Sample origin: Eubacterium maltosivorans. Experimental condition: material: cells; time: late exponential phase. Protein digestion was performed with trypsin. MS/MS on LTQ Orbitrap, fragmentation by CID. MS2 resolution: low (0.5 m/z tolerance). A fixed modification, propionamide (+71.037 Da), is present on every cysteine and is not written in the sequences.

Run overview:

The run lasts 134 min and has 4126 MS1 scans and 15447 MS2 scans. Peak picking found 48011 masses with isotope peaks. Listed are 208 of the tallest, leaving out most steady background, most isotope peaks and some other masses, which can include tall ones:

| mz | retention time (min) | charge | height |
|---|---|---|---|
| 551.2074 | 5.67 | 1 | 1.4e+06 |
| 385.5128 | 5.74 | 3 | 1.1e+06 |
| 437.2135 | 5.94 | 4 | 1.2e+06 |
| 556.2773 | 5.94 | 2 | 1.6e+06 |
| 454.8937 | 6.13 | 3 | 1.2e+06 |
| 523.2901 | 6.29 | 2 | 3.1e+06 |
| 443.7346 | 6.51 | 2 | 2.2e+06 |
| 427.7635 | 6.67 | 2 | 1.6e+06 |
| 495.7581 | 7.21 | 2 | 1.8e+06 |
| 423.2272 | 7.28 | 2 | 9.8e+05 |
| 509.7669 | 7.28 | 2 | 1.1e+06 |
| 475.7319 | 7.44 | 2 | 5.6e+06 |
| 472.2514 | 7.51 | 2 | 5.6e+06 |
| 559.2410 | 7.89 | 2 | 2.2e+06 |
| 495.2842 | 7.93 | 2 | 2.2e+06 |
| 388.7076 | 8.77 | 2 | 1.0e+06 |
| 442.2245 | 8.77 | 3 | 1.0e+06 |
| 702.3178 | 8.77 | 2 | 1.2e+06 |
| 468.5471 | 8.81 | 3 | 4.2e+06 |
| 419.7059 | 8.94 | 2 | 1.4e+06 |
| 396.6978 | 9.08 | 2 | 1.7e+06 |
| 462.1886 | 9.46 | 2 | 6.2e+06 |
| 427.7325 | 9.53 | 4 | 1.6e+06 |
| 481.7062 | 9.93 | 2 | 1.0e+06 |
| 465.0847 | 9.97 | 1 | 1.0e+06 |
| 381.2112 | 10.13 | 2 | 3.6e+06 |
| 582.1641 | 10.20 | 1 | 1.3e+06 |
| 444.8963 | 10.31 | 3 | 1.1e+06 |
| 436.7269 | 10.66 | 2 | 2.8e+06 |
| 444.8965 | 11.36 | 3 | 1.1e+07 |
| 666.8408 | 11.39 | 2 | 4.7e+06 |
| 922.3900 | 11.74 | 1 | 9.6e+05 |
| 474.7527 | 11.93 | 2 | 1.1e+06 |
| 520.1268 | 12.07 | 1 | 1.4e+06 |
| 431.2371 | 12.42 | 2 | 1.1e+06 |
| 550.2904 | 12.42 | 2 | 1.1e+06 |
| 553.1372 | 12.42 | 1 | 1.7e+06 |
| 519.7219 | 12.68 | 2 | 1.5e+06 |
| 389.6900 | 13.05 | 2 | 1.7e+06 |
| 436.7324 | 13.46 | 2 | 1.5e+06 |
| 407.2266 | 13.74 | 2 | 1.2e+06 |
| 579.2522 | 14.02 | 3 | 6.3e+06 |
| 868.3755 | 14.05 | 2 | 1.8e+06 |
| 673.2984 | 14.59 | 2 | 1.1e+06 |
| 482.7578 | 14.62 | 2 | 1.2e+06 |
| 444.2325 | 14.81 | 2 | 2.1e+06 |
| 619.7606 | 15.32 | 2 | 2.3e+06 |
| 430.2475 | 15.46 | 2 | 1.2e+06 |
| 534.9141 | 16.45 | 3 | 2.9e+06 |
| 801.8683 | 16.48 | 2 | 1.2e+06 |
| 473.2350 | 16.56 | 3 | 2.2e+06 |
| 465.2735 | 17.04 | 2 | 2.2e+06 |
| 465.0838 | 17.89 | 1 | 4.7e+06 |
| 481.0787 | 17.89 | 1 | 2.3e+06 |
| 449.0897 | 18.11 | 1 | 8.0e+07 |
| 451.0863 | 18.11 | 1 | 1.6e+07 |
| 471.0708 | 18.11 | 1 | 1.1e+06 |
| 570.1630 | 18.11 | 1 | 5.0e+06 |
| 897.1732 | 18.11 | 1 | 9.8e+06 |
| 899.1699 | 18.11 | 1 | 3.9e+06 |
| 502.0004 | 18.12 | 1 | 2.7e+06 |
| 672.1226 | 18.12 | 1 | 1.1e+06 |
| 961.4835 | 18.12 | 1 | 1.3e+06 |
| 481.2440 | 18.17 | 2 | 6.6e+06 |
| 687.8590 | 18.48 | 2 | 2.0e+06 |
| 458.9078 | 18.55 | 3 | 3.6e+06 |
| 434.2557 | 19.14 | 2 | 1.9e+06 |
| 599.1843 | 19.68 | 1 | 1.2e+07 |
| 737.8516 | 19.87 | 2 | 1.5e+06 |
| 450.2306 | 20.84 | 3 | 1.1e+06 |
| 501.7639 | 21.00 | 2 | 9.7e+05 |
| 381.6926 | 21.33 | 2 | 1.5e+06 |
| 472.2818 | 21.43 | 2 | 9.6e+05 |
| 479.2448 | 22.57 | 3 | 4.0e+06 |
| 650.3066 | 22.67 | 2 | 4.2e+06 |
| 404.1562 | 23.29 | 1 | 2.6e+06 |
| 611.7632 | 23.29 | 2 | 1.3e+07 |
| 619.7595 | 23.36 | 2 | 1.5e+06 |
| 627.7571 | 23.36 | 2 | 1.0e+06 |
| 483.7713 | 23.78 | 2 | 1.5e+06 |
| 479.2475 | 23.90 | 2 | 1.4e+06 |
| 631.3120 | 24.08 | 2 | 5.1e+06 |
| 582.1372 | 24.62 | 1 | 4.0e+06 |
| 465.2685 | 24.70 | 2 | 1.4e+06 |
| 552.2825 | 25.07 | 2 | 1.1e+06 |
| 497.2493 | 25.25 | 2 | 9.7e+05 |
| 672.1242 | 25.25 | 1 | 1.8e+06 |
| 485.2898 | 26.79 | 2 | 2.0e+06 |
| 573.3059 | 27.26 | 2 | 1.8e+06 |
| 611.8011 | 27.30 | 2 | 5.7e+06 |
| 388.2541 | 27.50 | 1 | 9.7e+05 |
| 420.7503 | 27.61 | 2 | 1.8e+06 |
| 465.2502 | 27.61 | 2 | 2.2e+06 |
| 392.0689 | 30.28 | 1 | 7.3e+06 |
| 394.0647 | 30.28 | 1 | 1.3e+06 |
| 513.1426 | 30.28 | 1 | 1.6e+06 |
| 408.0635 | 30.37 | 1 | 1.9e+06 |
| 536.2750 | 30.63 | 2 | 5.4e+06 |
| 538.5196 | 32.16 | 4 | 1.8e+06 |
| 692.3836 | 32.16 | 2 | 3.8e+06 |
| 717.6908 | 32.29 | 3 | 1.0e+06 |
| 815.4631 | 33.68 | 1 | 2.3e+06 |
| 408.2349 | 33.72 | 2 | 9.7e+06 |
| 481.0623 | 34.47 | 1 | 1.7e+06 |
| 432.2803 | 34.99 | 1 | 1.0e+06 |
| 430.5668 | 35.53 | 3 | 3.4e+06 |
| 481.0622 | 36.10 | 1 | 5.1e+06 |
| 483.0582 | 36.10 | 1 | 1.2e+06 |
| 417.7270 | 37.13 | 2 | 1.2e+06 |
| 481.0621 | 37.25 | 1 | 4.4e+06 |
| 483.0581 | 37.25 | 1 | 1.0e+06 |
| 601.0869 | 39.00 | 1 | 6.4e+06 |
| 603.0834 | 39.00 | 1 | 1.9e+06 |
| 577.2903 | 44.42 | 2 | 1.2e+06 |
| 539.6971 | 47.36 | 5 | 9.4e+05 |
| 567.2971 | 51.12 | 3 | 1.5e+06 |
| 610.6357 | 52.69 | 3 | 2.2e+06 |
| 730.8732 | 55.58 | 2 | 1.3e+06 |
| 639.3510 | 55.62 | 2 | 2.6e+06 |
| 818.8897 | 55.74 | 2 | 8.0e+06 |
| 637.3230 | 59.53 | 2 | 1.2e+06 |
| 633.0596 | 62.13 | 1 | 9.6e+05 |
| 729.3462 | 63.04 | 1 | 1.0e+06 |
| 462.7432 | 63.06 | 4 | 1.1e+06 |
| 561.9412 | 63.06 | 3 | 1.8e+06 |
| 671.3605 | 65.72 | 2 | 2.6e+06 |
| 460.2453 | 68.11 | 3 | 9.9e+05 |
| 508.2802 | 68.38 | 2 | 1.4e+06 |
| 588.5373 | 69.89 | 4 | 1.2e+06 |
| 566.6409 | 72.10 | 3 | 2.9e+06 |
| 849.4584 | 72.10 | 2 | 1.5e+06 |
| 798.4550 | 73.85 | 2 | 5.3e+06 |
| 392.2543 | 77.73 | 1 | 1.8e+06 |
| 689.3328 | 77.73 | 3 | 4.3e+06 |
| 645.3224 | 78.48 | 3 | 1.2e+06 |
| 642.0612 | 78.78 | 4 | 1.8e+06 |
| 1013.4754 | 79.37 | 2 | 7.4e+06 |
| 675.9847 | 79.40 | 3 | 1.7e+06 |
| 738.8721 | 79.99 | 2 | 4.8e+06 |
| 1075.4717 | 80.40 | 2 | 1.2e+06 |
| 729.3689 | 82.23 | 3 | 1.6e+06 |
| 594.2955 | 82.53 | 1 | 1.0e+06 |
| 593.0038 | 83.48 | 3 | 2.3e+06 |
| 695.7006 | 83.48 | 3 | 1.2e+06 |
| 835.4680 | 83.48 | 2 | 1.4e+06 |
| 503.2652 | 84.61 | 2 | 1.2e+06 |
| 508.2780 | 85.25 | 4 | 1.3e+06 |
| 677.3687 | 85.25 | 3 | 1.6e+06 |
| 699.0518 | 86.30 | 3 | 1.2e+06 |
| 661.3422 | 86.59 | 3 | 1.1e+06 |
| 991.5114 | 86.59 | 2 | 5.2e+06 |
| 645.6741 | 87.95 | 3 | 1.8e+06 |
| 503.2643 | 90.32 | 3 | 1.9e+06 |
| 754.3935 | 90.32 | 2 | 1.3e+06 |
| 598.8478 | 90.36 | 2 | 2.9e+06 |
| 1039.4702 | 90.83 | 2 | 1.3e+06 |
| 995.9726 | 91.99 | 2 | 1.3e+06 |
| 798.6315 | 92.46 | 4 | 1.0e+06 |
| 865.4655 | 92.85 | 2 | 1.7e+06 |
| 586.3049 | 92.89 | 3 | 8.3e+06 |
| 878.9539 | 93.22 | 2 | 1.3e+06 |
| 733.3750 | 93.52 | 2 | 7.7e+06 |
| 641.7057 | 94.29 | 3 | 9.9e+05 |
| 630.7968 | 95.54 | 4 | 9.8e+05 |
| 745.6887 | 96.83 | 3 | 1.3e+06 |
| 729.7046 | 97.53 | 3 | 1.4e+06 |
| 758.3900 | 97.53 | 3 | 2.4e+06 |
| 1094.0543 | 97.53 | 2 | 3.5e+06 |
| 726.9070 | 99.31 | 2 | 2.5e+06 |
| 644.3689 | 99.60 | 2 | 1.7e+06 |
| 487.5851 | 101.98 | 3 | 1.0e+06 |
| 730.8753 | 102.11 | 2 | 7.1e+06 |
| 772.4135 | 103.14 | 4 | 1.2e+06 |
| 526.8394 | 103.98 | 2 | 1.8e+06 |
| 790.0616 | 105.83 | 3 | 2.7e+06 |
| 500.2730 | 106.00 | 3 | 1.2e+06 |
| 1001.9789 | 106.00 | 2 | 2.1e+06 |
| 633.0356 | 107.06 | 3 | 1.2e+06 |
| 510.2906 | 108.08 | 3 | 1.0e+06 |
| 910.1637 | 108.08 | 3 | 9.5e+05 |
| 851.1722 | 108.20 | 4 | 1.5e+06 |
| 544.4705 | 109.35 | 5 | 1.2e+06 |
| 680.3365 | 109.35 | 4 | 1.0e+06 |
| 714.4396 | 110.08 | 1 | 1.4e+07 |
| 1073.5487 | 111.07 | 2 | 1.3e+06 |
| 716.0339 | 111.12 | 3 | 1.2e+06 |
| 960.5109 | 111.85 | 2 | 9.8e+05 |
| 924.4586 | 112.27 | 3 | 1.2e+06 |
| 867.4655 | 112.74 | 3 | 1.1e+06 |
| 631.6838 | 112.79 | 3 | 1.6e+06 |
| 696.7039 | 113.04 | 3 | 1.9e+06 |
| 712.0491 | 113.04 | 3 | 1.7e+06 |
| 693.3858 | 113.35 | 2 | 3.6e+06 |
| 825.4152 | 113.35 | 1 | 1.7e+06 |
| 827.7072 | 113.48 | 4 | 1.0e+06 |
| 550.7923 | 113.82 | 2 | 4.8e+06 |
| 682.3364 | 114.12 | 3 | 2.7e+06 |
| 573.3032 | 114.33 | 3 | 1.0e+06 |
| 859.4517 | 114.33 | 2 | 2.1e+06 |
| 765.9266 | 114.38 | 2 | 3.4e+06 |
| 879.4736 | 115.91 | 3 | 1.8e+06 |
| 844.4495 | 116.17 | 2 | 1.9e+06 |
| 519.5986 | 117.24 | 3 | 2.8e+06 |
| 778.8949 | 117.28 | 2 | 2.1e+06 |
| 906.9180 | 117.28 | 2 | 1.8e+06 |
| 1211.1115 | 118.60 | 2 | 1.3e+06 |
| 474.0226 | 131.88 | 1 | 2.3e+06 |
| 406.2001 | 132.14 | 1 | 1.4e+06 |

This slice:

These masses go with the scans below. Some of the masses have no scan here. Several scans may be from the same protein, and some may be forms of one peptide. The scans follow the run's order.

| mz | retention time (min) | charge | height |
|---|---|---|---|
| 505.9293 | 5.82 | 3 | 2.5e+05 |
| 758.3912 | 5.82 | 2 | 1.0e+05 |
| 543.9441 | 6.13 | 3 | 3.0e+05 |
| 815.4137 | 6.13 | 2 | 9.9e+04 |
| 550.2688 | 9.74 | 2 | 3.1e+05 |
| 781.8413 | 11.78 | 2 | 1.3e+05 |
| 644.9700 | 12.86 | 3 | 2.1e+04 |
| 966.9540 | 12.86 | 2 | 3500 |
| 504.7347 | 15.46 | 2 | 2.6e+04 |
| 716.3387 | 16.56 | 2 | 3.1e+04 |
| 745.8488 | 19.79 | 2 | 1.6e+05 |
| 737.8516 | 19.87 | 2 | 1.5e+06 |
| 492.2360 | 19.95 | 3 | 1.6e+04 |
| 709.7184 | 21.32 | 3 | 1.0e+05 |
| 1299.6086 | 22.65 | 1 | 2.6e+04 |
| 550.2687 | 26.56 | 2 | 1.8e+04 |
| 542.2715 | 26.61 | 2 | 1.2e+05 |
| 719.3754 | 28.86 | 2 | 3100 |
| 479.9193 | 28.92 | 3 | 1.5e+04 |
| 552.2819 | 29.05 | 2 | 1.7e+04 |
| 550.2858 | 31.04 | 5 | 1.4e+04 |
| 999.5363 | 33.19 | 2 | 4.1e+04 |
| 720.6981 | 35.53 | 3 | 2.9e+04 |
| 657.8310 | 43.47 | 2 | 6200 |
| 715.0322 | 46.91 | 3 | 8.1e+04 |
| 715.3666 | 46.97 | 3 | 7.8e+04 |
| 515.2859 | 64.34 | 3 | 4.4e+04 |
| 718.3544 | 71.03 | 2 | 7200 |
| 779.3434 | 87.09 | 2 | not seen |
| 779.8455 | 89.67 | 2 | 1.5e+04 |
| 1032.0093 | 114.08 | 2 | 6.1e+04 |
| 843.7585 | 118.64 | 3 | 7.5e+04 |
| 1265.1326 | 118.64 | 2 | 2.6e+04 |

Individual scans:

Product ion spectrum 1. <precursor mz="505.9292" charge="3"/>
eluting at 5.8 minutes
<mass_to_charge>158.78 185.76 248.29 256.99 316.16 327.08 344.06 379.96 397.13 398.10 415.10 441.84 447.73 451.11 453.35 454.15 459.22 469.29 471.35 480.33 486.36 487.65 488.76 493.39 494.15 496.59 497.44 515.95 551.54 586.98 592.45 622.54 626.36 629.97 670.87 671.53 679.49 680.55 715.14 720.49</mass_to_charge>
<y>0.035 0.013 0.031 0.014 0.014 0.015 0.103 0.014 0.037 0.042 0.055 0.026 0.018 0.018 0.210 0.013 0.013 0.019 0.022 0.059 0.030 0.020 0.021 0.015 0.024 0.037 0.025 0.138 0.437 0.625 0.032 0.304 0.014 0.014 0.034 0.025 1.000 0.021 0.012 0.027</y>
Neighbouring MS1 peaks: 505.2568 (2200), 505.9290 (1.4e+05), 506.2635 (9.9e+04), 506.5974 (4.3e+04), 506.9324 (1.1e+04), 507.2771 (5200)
Best match: SANAAAANTAAKPETK (0.99)
Fragment matches: 480.33 y9++, 515.95 y10++, 551.54 y11++, 586.98 y12++, 622.54 y13++, 679.49 y14++, 453.35 y14+++, 344.06 b4, 415.10 b5, 397.13 b5-H2O, 398.10 b5-NH3

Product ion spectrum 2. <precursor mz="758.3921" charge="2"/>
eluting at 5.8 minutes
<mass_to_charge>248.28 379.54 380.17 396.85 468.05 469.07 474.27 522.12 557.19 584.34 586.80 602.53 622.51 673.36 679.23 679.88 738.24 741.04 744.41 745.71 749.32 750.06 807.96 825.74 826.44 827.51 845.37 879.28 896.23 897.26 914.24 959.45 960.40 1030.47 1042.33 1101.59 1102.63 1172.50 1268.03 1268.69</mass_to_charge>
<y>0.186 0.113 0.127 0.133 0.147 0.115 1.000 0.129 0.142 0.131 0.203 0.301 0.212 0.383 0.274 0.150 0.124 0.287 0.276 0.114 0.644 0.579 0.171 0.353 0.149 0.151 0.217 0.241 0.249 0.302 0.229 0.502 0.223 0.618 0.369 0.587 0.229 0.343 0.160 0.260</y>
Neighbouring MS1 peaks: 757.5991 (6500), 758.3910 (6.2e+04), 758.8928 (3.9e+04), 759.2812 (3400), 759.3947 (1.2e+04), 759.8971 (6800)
Same neutral mass as scan 1, at another charge and at about the same time. The peaks in common include scan 1's y12++, y13++ and y14++.
Best match: SANAAAANTAAKPETK (0.99)
Fragment matches: 248.28 y2, 474.27 y4, 602.53 y5, 673.36 y6, 744.41 y7, 845.37 y8, 959.45 y9, 1030.47 y10, 1101.59 y11, 1172.50 y12, 586.80 y12++, 622.51 y13++, 679.23 y14++, 557.19 b7, 914.24 b11, 1042.33 b12, 1268.69 b14, 584.34 y5-H2O, 827.51 y8-H2O, 468.05 b6-H2O, 826.44 b10-NH3, 749.32 prec-H2O++, 960.40 y9 isotope, 1102.63 y11 isotope

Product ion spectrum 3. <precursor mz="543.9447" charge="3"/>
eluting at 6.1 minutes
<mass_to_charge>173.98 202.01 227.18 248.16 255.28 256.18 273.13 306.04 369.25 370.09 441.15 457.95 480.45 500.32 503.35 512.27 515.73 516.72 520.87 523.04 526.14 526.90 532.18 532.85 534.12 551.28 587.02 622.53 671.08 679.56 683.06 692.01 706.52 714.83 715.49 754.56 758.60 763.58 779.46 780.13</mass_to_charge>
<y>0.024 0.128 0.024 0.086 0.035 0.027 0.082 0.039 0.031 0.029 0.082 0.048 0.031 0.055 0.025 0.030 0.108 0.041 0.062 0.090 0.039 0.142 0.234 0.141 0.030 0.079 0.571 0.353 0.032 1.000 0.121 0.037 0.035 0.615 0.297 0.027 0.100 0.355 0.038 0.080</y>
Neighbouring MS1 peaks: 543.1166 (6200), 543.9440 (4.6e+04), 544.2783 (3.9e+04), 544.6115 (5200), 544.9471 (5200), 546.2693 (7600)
Against scan 2, the neutral mass is about 114.04 Da heavier. Shared peaks include scan 2's y2, y12++, y13++ and y14++.
Best match: NSANAAAANTAAKPETK (0.99)
Fragment matches: 248.16 y2, 480.45 y9++, 515.73 y10++, 551.28 y11++, 587.02 y12++, 622.53 y13++, 679.56 y14++, 714.83 y15++, 758.60 y16++, 202.01 b2, 273.13 b3, 692.01 b15++, 441.15 b5-NH3, 512.27 b6-NH3, 683.06 b15-H2O++, 173.98 a2

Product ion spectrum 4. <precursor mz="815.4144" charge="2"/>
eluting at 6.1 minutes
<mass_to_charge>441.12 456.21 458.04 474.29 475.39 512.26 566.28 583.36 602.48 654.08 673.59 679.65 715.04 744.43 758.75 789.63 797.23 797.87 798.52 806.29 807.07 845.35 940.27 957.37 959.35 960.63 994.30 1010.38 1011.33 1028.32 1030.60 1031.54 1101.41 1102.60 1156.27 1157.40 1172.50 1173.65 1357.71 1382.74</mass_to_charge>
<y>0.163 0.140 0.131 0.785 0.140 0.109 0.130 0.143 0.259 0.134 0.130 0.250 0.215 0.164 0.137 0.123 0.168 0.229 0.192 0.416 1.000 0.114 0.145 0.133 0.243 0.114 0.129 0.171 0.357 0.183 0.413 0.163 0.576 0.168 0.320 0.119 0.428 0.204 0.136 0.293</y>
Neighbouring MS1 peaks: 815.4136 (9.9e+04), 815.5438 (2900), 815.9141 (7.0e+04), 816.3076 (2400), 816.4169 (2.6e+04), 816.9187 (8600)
Relative to scan 2, this peptide measures about 114.04 Da heavier. The peaks in common include scan 2's y5, y7, y8, y9, y10, y11, y12 and y14++. Shifted by that mass: that scan's b11 to 1028.32 (b12 here), b12 to 1156.27 (b13 here), b14 to 1382.74 (b15 here).
Best match: NSANAAAANTAAKPETK (0.99)
Fragment matches: 474.29 y4, 602.48 y5, 744.43 y7, 845.35 y8, 959.35 y9, 1030.60 y10, 1101.41 y11, 1172.50 y12, 1357.71 y14, 679.65 y14++, 715.04 y15++, 458.04 b5, 957.37 b11, 1028.32 b12, 1156.27 b13, 1382.74 b15, 456.21 y4-H2O, 441.12 b5-NH3, 512.26 b6-NH3, 583.36 b7-NH3, 654.08 b8-NH3, 940.27 b11-NH3, 1010.38 b12-H2O, 1011.33 b12-NH3, 806.29 prec-H2O++, 475.39 y4 isotope, 1031.54 y10 isotope, 1102.60 y11 isotope, 1157.40 b13 isotope, 1173.65 y12 isotope

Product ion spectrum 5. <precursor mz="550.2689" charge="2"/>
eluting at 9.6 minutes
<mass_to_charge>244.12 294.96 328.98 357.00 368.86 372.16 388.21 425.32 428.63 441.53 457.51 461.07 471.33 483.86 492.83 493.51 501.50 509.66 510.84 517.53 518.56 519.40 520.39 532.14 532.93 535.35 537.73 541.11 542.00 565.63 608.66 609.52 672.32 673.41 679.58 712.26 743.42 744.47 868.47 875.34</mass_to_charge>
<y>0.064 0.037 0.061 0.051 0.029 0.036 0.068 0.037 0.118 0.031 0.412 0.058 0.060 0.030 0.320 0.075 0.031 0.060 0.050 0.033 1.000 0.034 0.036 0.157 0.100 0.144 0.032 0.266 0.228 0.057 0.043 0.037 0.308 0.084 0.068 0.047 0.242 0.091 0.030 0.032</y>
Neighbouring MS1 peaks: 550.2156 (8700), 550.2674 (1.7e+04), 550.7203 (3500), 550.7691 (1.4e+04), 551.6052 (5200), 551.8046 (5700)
Best match: DAGLAHM[Oxidation]GVGR (0.99)
Fragment matches: 388.21 y4, 535.35 y5, 672.32 y6, 743.42 y7, 372.16 y7++, 428.63 y8++, 457.51 y9++, 492.83 y10++, 244.12 b3, 712.26 b7, 868.47 b9, 541.11 prec-H2O++, 673.41 y6 isotope, 744.47 y7 isotope

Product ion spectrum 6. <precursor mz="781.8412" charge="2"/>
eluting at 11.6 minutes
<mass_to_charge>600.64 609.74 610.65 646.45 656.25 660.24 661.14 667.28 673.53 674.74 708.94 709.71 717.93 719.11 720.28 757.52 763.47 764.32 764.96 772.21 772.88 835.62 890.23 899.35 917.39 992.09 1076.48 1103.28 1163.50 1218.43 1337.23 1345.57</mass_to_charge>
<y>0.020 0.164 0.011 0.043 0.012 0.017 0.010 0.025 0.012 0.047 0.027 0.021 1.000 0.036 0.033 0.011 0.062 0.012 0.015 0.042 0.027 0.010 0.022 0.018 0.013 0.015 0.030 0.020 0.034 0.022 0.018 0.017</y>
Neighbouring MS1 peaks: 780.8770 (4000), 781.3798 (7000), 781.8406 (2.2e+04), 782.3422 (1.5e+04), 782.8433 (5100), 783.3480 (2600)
Best match: GAPCSDADESVNQAK (0.99)
Fragment matches: 646.45 y6, 890.23 y8, 1076.48 y10, 1163.50 y11, 717.93 y13++, 1103.28 b11, 1345.57 b13, 772.88 prec-H2O++

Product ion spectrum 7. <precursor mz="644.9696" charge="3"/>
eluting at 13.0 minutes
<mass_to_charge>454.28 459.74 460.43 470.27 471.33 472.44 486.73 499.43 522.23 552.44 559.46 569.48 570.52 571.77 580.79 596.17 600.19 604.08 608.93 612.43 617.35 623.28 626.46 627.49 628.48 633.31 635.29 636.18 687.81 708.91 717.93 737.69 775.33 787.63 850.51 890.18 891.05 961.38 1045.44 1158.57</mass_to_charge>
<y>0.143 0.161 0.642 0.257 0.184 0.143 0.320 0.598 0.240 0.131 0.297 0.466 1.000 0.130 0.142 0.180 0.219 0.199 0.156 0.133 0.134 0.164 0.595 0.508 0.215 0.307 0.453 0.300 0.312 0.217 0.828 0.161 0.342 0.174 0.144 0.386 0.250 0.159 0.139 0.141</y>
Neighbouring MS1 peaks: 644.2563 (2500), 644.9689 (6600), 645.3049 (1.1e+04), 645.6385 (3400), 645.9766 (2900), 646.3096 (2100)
Best match: LEKGAPCSDADESVNQAK (0.90)
Fragment matches: 460.43 y4, 559.46 y5, 775.33 y7, 890.18 y8, 961.38 y9, 717.93 y13++, 499.43 b5, 596.17 b6, 486.73 b9++, 522.23 b10++, 1158.57 b11, 687.81 b13++, 737.69 b14++, 708.91 y13-H2O++, 635.29 b12-H2O++, 891.05 y8 isotope

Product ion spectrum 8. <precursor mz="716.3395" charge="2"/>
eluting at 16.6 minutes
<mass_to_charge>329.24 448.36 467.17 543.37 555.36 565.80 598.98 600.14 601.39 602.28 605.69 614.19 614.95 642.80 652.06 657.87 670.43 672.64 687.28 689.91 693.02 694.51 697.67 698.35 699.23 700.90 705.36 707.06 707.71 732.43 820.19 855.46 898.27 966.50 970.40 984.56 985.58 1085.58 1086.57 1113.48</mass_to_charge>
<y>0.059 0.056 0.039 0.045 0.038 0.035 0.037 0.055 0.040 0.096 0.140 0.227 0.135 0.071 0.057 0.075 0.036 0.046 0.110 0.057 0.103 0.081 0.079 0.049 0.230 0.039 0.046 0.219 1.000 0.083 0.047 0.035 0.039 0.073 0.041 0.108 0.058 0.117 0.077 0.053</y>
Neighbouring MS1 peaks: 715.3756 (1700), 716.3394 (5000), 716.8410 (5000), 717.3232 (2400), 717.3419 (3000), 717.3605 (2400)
Best match: unidentified

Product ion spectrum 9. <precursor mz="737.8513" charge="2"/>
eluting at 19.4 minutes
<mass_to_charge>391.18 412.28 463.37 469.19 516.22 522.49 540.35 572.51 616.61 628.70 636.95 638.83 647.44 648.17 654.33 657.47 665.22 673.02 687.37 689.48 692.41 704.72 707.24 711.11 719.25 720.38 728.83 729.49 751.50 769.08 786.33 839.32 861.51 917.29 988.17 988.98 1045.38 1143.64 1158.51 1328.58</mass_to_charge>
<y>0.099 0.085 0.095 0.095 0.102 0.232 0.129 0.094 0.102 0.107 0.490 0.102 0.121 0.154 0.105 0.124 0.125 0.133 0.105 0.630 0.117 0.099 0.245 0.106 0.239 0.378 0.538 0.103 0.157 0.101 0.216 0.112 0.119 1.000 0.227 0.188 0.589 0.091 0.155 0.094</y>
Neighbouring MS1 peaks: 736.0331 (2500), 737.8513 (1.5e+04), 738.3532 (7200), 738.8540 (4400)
Best match: TTGGLGAGGNPEMGQK (0.99)
Fragment matches: 463.37 y4, 689.48 y6, 917.29 y9, 988.17 y10, 1045.38 y11, 1158.51 y12, 636.95 y14++, 687.37 y15++, 786.33 b10, 1143.64 b13, 1328.58 b15, 412.28 b5-H2O, 469.19 b6-H2O, 540.35 b7-H2O, 654.33 b9-H2O, 728.83 prec-H2O++

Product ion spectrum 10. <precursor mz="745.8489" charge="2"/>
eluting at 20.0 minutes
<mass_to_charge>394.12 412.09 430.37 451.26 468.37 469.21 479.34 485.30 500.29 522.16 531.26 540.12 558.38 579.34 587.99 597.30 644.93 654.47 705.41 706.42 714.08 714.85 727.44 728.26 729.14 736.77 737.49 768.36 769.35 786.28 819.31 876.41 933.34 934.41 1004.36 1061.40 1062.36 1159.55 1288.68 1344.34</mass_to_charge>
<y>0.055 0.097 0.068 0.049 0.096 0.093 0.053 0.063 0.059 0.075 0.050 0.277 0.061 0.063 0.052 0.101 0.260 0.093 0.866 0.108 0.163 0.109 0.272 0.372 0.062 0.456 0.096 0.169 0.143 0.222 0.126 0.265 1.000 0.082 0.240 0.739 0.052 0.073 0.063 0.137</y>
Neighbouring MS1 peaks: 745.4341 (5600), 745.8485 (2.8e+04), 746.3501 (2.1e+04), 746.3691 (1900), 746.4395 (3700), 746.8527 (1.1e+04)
Against scan 9, this peptide measures about 16.00 Da heavier. Shared peaks include that scan's b10. Shifted by that mass: that scan's b13 to 1159.55, y4 to 479.34, y6 to 705.41, y9 to 933.34, y10 to 1004.36.
Best match: TTGGLGAGGNPEM[Oxidation]GQK (0.99)
Fragment matches: 479.34 y4, 705.41 y6, 819.31 y7, 876.41 y8, 933.34 y9, 1004.36 y10, 1061.40 y11, 531.26 y11++, 587.99 y12++, 1288.68 y14, 644.93 y14++, 558.38 b7, 786.28 b10, 1159.55 b13, 522.16 y11-H2O++, 412.09 b5-H2O, 540.12 b7-H2O, 597.30 b8-H2O, 768.36 b10-H2O, 736.77 prec-H2O++, 706.42 y6 isotope, 934.41 y9 isotope, 1062.36 y11 isotope

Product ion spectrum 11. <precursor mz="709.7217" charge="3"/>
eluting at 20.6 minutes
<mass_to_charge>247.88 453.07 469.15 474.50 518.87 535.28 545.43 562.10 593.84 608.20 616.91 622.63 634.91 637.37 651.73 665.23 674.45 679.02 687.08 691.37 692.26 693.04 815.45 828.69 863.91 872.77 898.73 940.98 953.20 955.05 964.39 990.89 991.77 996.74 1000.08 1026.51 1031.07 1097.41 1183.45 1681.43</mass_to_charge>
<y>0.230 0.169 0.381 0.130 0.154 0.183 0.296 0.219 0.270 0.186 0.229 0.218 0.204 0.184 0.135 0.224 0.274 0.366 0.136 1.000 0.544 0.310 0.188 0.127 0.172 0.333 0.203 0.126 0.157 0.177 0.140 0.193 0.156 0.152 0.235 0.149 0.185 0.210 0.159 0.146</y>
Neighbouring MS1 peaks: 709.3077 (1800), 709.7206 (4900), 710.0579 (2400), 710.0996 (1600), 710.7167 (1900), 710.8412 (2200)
Best match: KAAILNSAN[Deamidated]AAAANTAAKPETK (0.45); KAAILN[Deamidated]SANAAAANTAAKPETK (0.35); KAAILNSANAAAAN[Deamidated]TAAKPETK (0.05); none of these (0.15)
The fragments leave the site open.
Fragment matches (best match): 247.88 y2, 622.63 y13++, 872.77 y18++, 964.39 y20++, 1000.08 y21++, 1026.51 b11, 1097.41 b12, 940.98 b20++, 469.15 a5 or b10-H2O++, 863.91 y18-NH3++ or y18-H2O++, 990.89 b21++ or y21-H2O++

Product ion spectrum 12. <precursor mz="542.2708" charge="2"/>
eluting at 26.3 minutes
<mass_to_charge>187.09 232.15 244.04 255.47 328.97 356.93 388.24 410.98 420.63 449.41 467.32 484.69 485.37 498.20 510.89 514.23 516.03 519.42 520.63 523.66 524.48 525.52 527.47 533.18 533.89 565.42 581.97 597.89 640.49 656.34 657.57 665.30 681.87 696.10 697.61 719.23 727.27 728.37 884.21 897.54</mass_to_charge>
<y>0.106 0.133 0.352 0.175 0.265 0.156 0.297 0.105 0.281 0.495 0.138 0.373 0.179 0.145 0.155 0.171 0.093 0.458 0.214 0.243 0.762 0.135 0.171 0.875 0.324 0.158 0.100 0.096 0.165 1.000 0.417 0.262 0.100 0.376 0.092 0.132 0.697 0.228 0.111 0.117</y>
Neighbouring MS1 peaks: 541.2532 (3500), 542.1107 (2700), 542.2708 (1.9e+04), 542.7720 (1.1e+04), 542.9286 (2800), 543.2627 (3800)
Relative to scan 5, this peptide measures about 16.00 Da lighter. Recurring here: that scan's b3 and y4. Shifted by that mass, divided by the ion's charge: that scan's b7 to 696.10, y5 to 519.42, y6 to 656.34, y7 to 727.27, y8++ to 420.63.
Best match: DAGLAHMGVGR (0.99)
Fragment matches: 232.15 y2, 388.24 y4, 519.42 y5, 656.34 y6, 727.27 y7, 420.63 y8++, 897.54 y9, 449.41 y9++, 484.69 y10++, 187.09 b2, 244.04 b3, 356.93 b4, 565.42 b6, 696.10 b7, 328.97 y6++ or a4, 533.18 prec-H2O++, 728.37 y7 isotope

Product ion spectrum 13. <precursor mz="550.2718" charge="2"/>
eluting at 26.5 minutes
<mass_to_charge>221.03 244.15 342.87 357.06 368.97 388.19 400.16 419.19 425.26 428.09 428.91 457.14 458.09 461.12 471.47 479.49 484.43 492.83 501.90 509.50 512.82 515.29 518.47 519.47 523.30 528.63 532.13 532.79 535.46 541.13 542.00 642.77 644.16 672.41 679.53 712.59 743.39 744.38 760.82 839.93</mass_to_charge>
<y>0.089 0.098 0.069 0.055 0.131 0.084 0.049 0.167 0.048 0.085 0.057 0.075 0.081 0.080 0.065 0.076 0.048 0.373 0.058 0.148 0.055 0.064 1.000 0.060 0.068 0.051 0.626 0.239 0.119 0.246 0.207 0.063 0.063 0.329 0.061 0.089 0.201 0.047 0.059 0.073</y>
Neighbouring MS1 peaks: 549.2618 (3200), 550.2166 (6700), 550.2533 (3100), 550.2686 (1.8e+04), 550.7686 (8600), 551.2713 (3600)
Same precursor as scan 5, but 17 min later. Shared peaks include scan 5's b3, b7, y4, y5, y6, y7 and y10++.
Best match: DAGLAHM[Oxidation]GVGR (0.99)
Fragment matches: 388.19 y4, 535.46 y5, 672.41 y6, 743.39 y7, 492.83 y10++, 244.15 b3, 428.09 b5, 712.59 b7, 541.13 prec-H2O++, 744.38 y7 isotope

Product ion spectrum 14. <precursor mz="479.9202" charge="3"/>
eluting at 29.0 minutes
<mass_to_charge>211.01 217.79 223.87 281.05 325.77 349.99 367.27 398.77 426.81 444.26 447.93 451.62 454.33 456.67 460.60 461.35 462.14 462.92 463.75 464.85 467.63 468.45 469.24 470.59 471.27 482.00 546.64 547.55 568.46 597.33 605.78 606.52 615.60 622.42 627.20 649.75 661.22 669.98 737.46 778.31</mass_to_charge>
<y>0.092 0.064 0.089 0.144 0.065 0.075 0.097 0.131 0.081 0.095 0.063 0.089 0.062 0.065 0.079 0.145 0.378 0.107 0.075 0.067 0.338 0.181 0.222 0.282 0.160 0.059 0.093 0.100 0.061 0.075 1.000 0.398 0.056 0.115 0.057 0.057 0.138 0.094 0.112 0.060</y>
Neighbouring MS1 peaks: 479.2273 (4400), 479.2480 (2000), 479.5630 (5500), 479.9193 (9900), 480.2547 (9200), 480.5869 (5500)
Best match: VQDLVNAHVDATR (0.99)
Fragment matches: 462.14 y4, 281.05 y5++, 349.99 y6++, 605.78 y11++, 669.98 y12++, 546.64 b10++, 444.26 y4-H2O

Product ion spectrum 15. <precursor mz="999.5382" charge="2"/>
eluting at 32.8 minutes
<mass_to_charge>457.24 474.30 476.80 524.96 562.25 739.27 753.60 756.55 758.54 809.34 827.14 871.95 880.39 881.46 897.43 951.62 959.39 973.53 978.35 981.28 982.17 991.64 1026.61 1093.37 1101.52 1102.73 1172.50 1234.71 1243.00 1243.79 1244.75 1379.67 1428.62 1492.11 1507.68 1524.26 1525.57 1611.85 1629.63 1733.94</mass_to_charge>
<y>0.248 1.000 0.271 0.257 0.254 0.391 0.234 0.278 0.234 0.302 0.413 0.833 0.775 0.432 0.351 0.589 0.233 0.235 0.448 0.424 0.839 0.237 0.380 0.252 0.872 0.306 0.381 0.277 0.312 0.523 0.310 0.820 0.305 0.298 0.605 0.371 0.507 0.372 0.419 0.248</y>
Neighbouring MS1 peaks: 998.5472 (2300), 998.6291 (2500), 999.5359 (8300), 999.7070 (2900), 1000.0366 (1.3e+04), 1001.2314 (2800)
Against scan 4, this peptide measures about 368.25 Da heavier. The peaks in common include scan 4's y4, y9, y11 and y12.
Best match: AAILNSANAAAANTAAKPETK (0.90)
Fragment matches: 474.30 y4, 959.39 y9, 1101.52 y11, 1172.50 y12, 1243.79 y13, 1428.62 y15, 758.54 y16++, 1629.63 y17, 871.95 y18++, 897.43 b10, 457.24 y4-NH3, 809.34 b9-NH3, 1733.94 b19-NH3, 1244.75 y13 isotope

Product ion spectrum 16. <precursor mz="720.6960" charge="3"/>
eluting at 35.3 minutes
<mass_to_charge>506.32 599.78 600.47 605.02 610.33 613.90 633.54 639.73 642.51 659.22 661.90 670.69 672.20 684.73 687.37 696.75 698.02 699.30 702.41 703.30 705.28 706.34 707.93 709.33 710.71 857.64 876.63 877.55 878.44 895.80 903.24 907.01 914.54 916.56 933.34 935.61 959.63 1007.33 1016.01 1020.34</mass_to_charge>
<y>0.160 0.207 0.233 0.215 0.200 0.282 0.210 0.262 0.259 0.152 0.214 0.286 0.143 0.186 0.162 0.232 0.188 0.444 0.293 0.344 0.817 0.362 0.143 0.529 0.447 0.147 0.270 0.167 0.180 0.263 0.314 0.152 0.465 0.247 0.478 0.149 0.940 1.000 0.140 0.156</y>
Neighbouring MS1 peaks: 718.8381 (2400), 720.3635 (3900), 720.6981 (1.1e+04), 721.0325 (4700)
Best match: LQIGEKTTGGLGAGGNPEM[Oxidation]GQK with an M+1 precursor (0.90)
Fragment matches: 705.28 y6, 933.34 y9, 903.24 y19++, 959.63 y20++, 613.90 b13++, 642.51 b14++, 670.69 b15++, 914.54 b19++, 1007.33 b21++, 605.02 b13-H2O++, 633.54 b14-H2O++, 706.34 y6 isotope

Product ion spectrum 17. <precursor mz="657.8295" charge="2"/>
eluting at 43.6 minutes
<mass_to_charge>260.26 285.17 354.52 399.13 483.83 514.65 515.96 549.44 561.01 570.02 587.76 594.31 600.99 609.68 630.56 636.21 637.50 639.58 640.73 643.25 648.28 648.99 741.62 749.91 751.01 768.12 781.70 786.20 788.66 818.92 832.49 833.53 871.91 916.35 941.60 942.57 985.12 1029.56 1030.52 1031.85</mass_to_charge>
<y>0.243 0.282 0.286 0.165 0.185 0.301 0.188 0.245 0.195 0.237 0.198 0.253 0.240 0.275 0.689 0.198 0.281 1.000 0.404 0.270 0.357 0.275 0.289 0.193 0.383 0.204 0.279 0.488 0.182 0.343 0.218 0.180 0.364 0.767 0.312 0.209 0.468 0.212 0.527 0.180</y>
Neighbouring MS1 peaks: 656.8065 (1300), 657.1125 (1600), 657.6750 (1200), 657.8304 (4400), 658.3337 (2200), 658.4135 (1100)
Best match: NGINPDTDVELK (0.70); none of these (0.30)
Fragment matches: 260.26 y2, 916.35 y8, 1030.52 y9, 515.96 y9++, 600.99 y11++, 285.17 b3, 399.13 b4, 594.31 b6-NH3, 648.99 prec-H2O++

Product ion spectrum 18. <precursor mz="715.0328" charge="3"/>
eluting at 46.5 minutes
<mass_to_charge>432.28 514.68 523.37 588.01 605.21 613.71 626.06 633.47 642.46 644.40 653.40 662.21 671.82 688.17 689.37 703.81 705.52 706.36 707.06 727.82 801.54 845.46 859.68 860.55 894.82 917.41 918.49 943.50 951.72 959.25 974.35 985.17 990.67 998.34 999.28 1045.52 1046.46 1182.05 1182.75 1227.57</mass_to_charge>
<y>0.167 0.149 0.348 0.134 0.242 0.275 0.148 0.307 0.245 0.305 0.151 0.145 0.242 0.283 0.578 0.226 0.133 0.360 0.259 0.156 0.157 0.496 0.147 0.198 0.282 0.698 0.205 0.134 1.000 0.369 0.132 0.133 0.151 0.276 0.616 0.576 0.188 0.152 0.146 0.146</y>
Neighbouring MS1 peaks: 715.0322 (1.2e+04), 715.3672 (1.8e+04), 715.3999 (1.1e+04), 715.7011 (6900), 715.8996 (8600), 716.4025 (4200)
Compared with scan 9, this peptide measures about 668.39 Da heavier. Shared peaks include that scan's y6, y9 and y11.
Best match: LQIGEKTTGGLGAGGNPEMGQK (0.90)
Fragment matches: 689.37 y6, 860.55 y8, 917.41 y9, 1045.52 y11, 523.37 y11++, 894.82 y19++, 951.72 y20++, 613.71 b13++, 642.46 b14++, 727.82 b16++, 999.28 b21++, 633.47 b14-H2O++, 918.49 y9 isotope, 1046.46 y11 isotope

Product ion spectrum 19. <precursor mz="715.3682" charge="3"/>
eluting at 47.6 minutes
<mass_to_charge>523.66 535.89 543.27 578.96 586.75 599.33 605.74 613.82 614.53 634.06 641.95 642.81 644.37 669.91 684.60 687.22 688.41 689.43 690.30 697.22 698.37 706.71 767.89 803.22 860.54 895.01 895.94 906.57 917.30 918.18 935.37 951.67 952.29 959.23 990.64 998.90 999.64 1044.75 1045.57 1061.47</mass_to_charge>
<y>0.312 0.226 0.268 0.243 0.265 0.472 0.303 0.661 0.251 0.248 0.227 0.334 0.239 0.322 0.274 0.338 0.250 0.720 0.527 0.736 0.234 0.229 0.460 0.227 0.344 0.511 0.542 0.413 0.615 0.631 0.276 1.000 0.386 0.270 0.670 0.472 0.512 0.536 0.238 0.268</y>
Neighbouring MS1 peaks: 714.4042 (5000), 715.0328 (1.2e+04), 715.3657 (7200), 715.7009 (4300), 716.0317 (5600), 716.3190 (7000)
Best match: LQIGEKTTGGLGAGGNPEMGQK with an M+1 precursor (0.90)
Fragment matches: 689.43 y6, 803.22 y7, 860.54 y8, 917.30 y9, 523.66 y11++, 687.22 y15++, 895.01 y19++, 951.67 y20++, 613.82 b13++, 642.81 b14++, 906.57 b19++, 935.37 b20++, 998.90 b21++

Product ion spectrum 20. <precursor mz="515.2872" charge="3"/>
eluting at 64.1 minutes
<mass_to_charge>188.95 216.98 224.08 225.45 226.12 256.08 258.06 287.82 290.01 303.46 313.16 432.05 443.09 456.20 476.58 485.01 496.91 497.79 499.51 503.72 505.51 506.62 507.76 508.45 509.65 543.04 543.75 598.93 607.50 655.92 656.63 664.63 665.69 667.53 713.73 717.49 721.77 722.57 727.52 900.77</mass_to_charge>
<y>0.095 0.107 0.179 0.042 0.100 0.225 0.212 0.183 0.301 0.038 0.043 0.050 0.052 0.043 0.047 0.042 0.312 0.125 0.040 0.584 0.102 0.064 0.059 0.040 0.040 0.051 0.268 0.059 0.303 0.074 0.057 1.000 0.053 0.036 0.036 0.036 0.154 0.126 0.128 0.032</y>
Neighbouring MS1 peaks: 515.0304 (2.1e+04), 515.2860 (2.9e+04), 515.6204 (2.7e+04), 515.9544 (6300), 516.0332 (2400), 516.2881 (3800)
Best match: TDNQALALTLAEKR (0.99)
Fragment matches: 717.49 y6, 543.75 y10++, 607.50 y11++, 664.63 y12++, 721.77 y13++, 313.16 b3-H2O, 188.95 a2, 216.98 b2 or y3++

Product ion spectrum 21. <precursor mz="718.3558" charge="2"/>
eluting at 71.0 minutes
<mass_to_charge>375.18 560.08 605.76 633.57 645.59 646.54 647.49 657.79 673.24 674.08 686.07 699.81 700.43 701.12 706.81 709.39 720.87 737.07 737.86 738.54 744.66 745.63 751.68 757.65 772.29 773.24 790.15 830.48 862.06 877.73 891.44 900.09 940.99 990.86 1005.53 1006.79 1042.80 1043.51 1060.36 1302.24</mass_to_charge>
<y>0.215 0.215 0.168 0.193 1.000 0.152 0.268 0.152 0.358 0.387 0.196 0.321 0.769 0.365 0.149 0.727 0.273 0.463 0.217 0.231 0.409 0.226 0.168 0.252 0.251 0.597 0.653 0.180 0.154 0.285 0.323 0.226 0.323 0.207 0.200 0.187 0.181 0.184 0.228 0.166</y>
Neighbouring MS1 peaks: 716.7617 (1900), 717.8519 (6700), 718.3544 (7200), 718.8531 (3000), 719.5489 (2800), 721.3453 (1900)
Best match: no confident match

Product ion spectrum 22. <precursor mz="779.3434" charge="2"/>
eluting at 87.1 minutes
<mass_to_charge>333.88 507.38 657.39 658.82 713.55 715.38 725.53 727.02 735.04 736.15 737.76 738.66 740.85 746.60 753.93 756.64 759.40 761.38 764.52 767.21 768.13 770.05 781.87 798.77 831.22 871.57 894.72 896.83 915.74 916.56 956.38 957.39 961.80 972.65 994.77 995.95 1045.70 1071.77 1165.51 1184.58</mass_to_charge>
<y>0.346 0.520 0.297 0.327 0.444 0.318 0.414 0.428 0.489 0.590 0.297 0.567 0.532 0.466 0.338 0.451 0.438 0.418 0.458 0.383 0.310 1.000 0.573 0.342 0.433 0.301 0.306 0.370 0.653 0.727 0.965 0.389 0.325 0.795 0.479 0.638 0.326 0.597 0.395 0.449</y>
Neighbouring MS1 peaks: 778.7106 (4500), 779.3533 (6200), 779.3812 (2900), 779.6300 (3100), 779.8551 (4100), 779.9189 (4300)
Best match: MIELDGYNDNFAR (0.90)
Fragment matches: 507.38 y4, 736.15 y6, 956.38 y8, 1071.77 y9, 1184.58 y10, 657.39 y11++, 1165.51 b10, 957.39 y8 isotope

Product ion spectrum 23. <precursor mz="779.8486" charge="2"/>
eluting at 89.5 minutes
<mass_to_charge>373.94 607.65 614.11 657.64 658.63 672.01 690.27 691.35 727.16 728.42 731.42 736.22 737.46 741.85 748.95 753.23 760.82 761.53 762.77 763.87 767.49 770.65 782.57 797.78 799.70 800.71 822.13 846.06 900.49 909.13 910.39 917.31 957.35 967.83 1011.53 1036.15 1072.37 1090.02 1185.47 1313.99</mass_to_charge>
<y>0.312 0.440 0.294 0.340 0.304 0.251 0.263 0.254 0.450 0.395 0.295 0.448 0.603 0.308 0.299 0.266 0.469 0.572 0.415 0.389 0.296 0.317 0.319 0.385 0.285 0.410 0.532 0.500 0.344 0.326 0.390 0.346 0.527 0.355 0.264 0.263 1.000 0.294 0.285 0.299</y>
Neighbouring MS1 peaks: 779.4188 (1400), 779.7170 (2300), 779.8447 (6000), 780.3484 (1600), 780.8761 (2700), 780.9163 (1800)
Best match: MIELDGYNDN[Deamidated]FAR (0.55); MIELDGYN[Deamidated]DNFAR (0.40)
The fragments leave the site open.
Fragment matches (best match): 737.46 y6, 900.49 y7, 957.35 y8, 1072.37 y9, 1185.47 y10, 657.64 y11++, 373.94 b3, 822.13 b7, 770.65 prec-H2O++

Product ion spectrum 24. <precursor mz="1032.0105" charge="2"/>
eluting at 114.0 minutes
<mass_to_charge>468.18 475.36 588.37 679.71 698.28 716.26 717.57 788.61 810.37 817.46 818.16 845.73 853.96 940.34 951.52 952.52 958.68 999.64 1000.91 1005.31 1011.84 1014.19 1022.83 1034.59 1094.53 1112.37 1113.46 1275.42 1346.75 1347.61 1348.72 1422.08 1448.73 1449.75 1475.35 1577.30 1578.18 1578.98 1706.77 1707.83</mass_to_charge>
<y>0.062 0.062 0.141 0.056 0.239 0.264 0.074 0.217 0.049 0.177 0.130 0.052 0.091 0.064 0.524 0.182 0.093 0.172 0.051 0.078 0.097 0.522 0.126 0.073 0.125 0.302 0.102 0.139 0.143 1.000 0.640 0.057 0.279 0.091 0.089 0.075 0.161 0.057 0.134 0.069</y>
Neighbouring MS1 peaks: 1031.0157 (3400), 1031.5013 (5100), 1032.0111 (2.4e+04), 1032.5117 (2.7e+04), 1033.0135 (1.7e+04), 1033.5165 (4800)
Best match: EGAVEETPWIYAELQTAR (0.99)
Fragment matches: 475.36 y4, 588.37 y5, 717.57 y6, 788.61 y7, 951.52 y8, 1347.61 y11, 1448.73 y12, 1706.77 y14, 853.96 y14++, 716.26 b7, 999.64 b9, 1112.37 b10, 1275.42 b11, 1346.75 b12, 958.68 y17-H2O++, 468.18 b5-H2O, 698.28 b7-H2O, 1094.53 b10-H2O, 1022.83 prec-H2O++, 952.52 y8 isotope, 1113.46 b10 isotope, 1348.72 y11 isotope, 1449.75 y12 isotope, 1707.83 y14 isotope

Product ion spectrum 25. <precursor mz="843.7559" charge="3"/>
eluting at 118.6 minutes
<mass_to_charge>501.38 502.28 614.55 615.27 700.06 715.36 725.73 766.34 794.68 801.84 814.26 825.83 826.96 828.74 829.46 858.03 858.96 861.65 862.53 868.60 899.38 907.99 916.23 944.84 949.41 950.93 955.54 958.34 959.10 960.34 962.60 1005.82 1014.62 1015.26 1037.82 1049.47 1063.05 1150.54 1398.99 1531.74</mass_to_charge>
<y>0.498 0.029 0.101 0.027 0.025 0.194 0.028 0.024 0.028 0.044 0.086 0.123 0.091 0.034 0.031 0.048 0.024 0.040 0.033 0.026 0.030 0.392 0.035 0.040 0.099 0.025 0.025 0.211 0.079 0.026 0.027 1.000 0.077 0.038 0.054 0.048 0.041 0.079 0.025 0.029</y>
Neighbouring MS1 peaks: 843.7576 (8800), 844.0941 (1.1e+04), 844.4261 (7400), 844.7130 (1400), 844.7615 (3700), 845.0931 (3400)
Best match: NAQIASDFLQDNVDALVTIPNDR (0.90)
Fragment matches: 501.38 y4, 614.55 y5, 715.36 y6, 814.26 y7, 1531.74 b14, 766.34 b14++, 801.84 b15++, 907.99 b17++, 958.34 b18++, 1015.26 b19++, 829.46 b8-H2O, 949.41 b18-H2O++, 1005.82 b19-H2O++, 502.28 y4 isotope

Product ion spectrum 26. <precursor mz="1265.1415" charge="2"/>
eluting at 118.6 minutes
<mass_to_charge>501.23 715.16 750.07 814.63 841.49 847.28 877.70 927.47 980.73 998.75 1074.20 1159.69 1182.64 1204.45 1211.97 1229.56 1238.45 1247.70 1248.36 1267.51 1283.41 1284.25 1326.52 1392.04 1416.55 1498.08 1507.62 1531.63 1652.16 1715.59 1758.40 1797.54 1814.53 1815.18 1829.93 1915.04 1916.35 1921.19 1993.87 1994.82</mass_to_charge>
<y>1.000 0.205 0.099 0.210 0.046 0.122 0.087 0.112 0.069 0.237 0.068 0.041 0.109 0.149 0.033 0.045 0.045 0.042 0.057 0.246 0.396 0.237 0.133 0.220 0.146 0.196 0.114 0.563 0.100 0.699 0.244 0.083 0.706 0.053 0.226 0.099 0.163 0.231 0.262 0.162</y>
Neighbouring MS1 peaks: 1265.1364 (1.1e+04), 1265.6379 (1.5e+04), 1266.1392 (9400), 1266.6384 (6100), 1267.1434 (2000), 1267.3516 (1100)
The same neutral mass as scan 25, in a different charge state and at about the same time. Shared peaks include scan 25's b14, y4, y6 and y7.
Best match: NAQIASDFLQDNVDALVTIPNDR (0.90)
Fragment matches: 501.23 y4, 715.16 y6, 814.63 y7, 927.47 y8, 998.75 y9, 1326.52 y12, 1829.93 y16, 847.28 b8, 1416.55 b13, 1531.63 b14, 1715.59 b16, 1814.53 b17, 980.73 y9-H2O

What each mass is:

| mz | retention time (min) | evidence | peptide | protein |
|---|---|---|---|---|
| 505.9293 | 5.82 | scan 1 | SANAAAANTAAKPETK | ftsZ |
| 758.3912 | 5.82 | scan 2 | SANAAAANTAAKPETK | ftsZ |
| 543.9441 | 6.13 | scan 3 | NSANAAAANTAAKPETK | ftsZ |
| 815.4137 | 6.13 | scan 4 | NSANAAAANTAAKPETK | ftsZ |
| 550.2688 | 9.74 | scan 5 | DAGLAHM[Oxidation]GVGR | ftsZ |
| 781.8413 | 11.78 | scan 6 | GAPCSDADESVNQAK | TIR domain-containing protein (A0A4P9CCJ3) |
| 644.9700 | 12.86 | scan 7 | LEKGAPCSDADESVNQAK | TIR domain-containing protein (A0A4P9CCJ3) |
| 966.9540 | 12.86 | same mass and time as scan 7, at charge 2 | LEKGAPCSDADESVNQAK | TIR domain-containing protein (A0A4P9CCJ3) |
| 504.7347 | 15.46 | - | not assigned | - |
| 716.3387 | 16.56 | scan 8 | not assigned | - |
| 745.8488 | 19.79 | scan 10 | TTGGLGAGGNPEM[Oxidation]GQK | ftsZ |
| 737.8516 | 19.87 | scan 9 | TTGGLGAGGNPEMGQK | ftsZ |
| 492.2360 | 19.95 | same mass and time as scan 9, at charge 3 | TTGGLGAGGNPEMGQK | ftsZ |
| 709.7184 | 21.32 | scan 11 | KAAILNSAN[Deamidated]AAAANTAAKPETK (site uncertain) | ftsZ |
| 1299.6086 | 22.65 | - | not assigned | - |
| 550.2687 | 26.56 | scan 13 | DAGLAHM[Oxidation]GVGR | ftsZ |
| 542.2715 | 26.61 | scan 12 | DAGLAHMGVGR | ftsZ |
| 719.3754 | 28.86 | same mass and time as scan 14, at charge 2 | VQDLVNAHVDATR | ABC transporter substrate-binding protein (A0A4P9C7B6) |
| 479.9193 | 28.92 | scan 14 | VQDLVNAHVDATR | ABC transporter substrate-binding protein (A0A4P9C7B6) |
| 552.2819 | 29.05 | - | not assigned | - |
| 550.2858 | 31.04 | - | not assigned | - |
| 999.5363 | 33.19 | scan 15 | AAILNSANAAAANTAAKPETK | ftsZ |
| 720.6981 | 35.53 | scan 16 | LQIGEKTTGGLGAGGNPEM[Oxidation]GQK with an M+1 precursor | ftsZ |
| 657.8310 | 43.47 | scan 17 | NGINPDTDVELK (uncertain) | ABC transporter substrate-binding protein (A0A4P9C7B6), if the peptide is right |
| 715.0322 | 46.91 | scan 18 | LQIGEKTTGGLGAGGNPEMGQK | ftsZ |
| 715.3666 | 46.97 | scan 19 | LQIGEKTTGGLGAGGNPEMGQK with an M+1 precursor | ftsZ |
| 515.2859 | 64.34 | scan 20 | TDNQALALTLAEKR | ftsZ |
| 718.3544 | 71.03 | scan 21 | not assigned | - |
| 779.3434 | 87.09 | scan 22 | MIELDGYNDNFAR | ftsZ |
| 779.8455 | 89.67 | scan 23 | MIELDGYNDN[Deamidated]FAR (site uncertain) | ftsZ |
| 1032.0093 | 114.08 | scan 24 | EGAVEETPWIYAELQTAR | TIR domain-containing protein (A0A4P9CCJ3) |
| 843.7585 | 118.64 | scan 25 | NAQIASDFLQDNVDALVTIPNDR | ftsZ |
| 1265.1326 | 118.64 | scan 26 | NAQIASDFLQDNVDALVTIPNDR | ftsZ |

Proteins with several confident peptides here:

- Scans 1, 2, 3, 4, 5, 9, 10, 11, 12, 13, 15, 16, 18, 19, 20, 22, 23, 25 and 26: 10 peptides of Cell division protein FtsZ (ftsZ, A0A2A5T9U2). These scans cover residues 1-13, 45-80, 146-168, 220-230 and 325-346 of its 364 residues.
- Scans 6, 7 and 24: 3 peptides of TIR domain-containing protein (CPZ25_019555, A0A4P9CCJ3). These scans cover residues 17-34 and 146-163 of its 233 residues.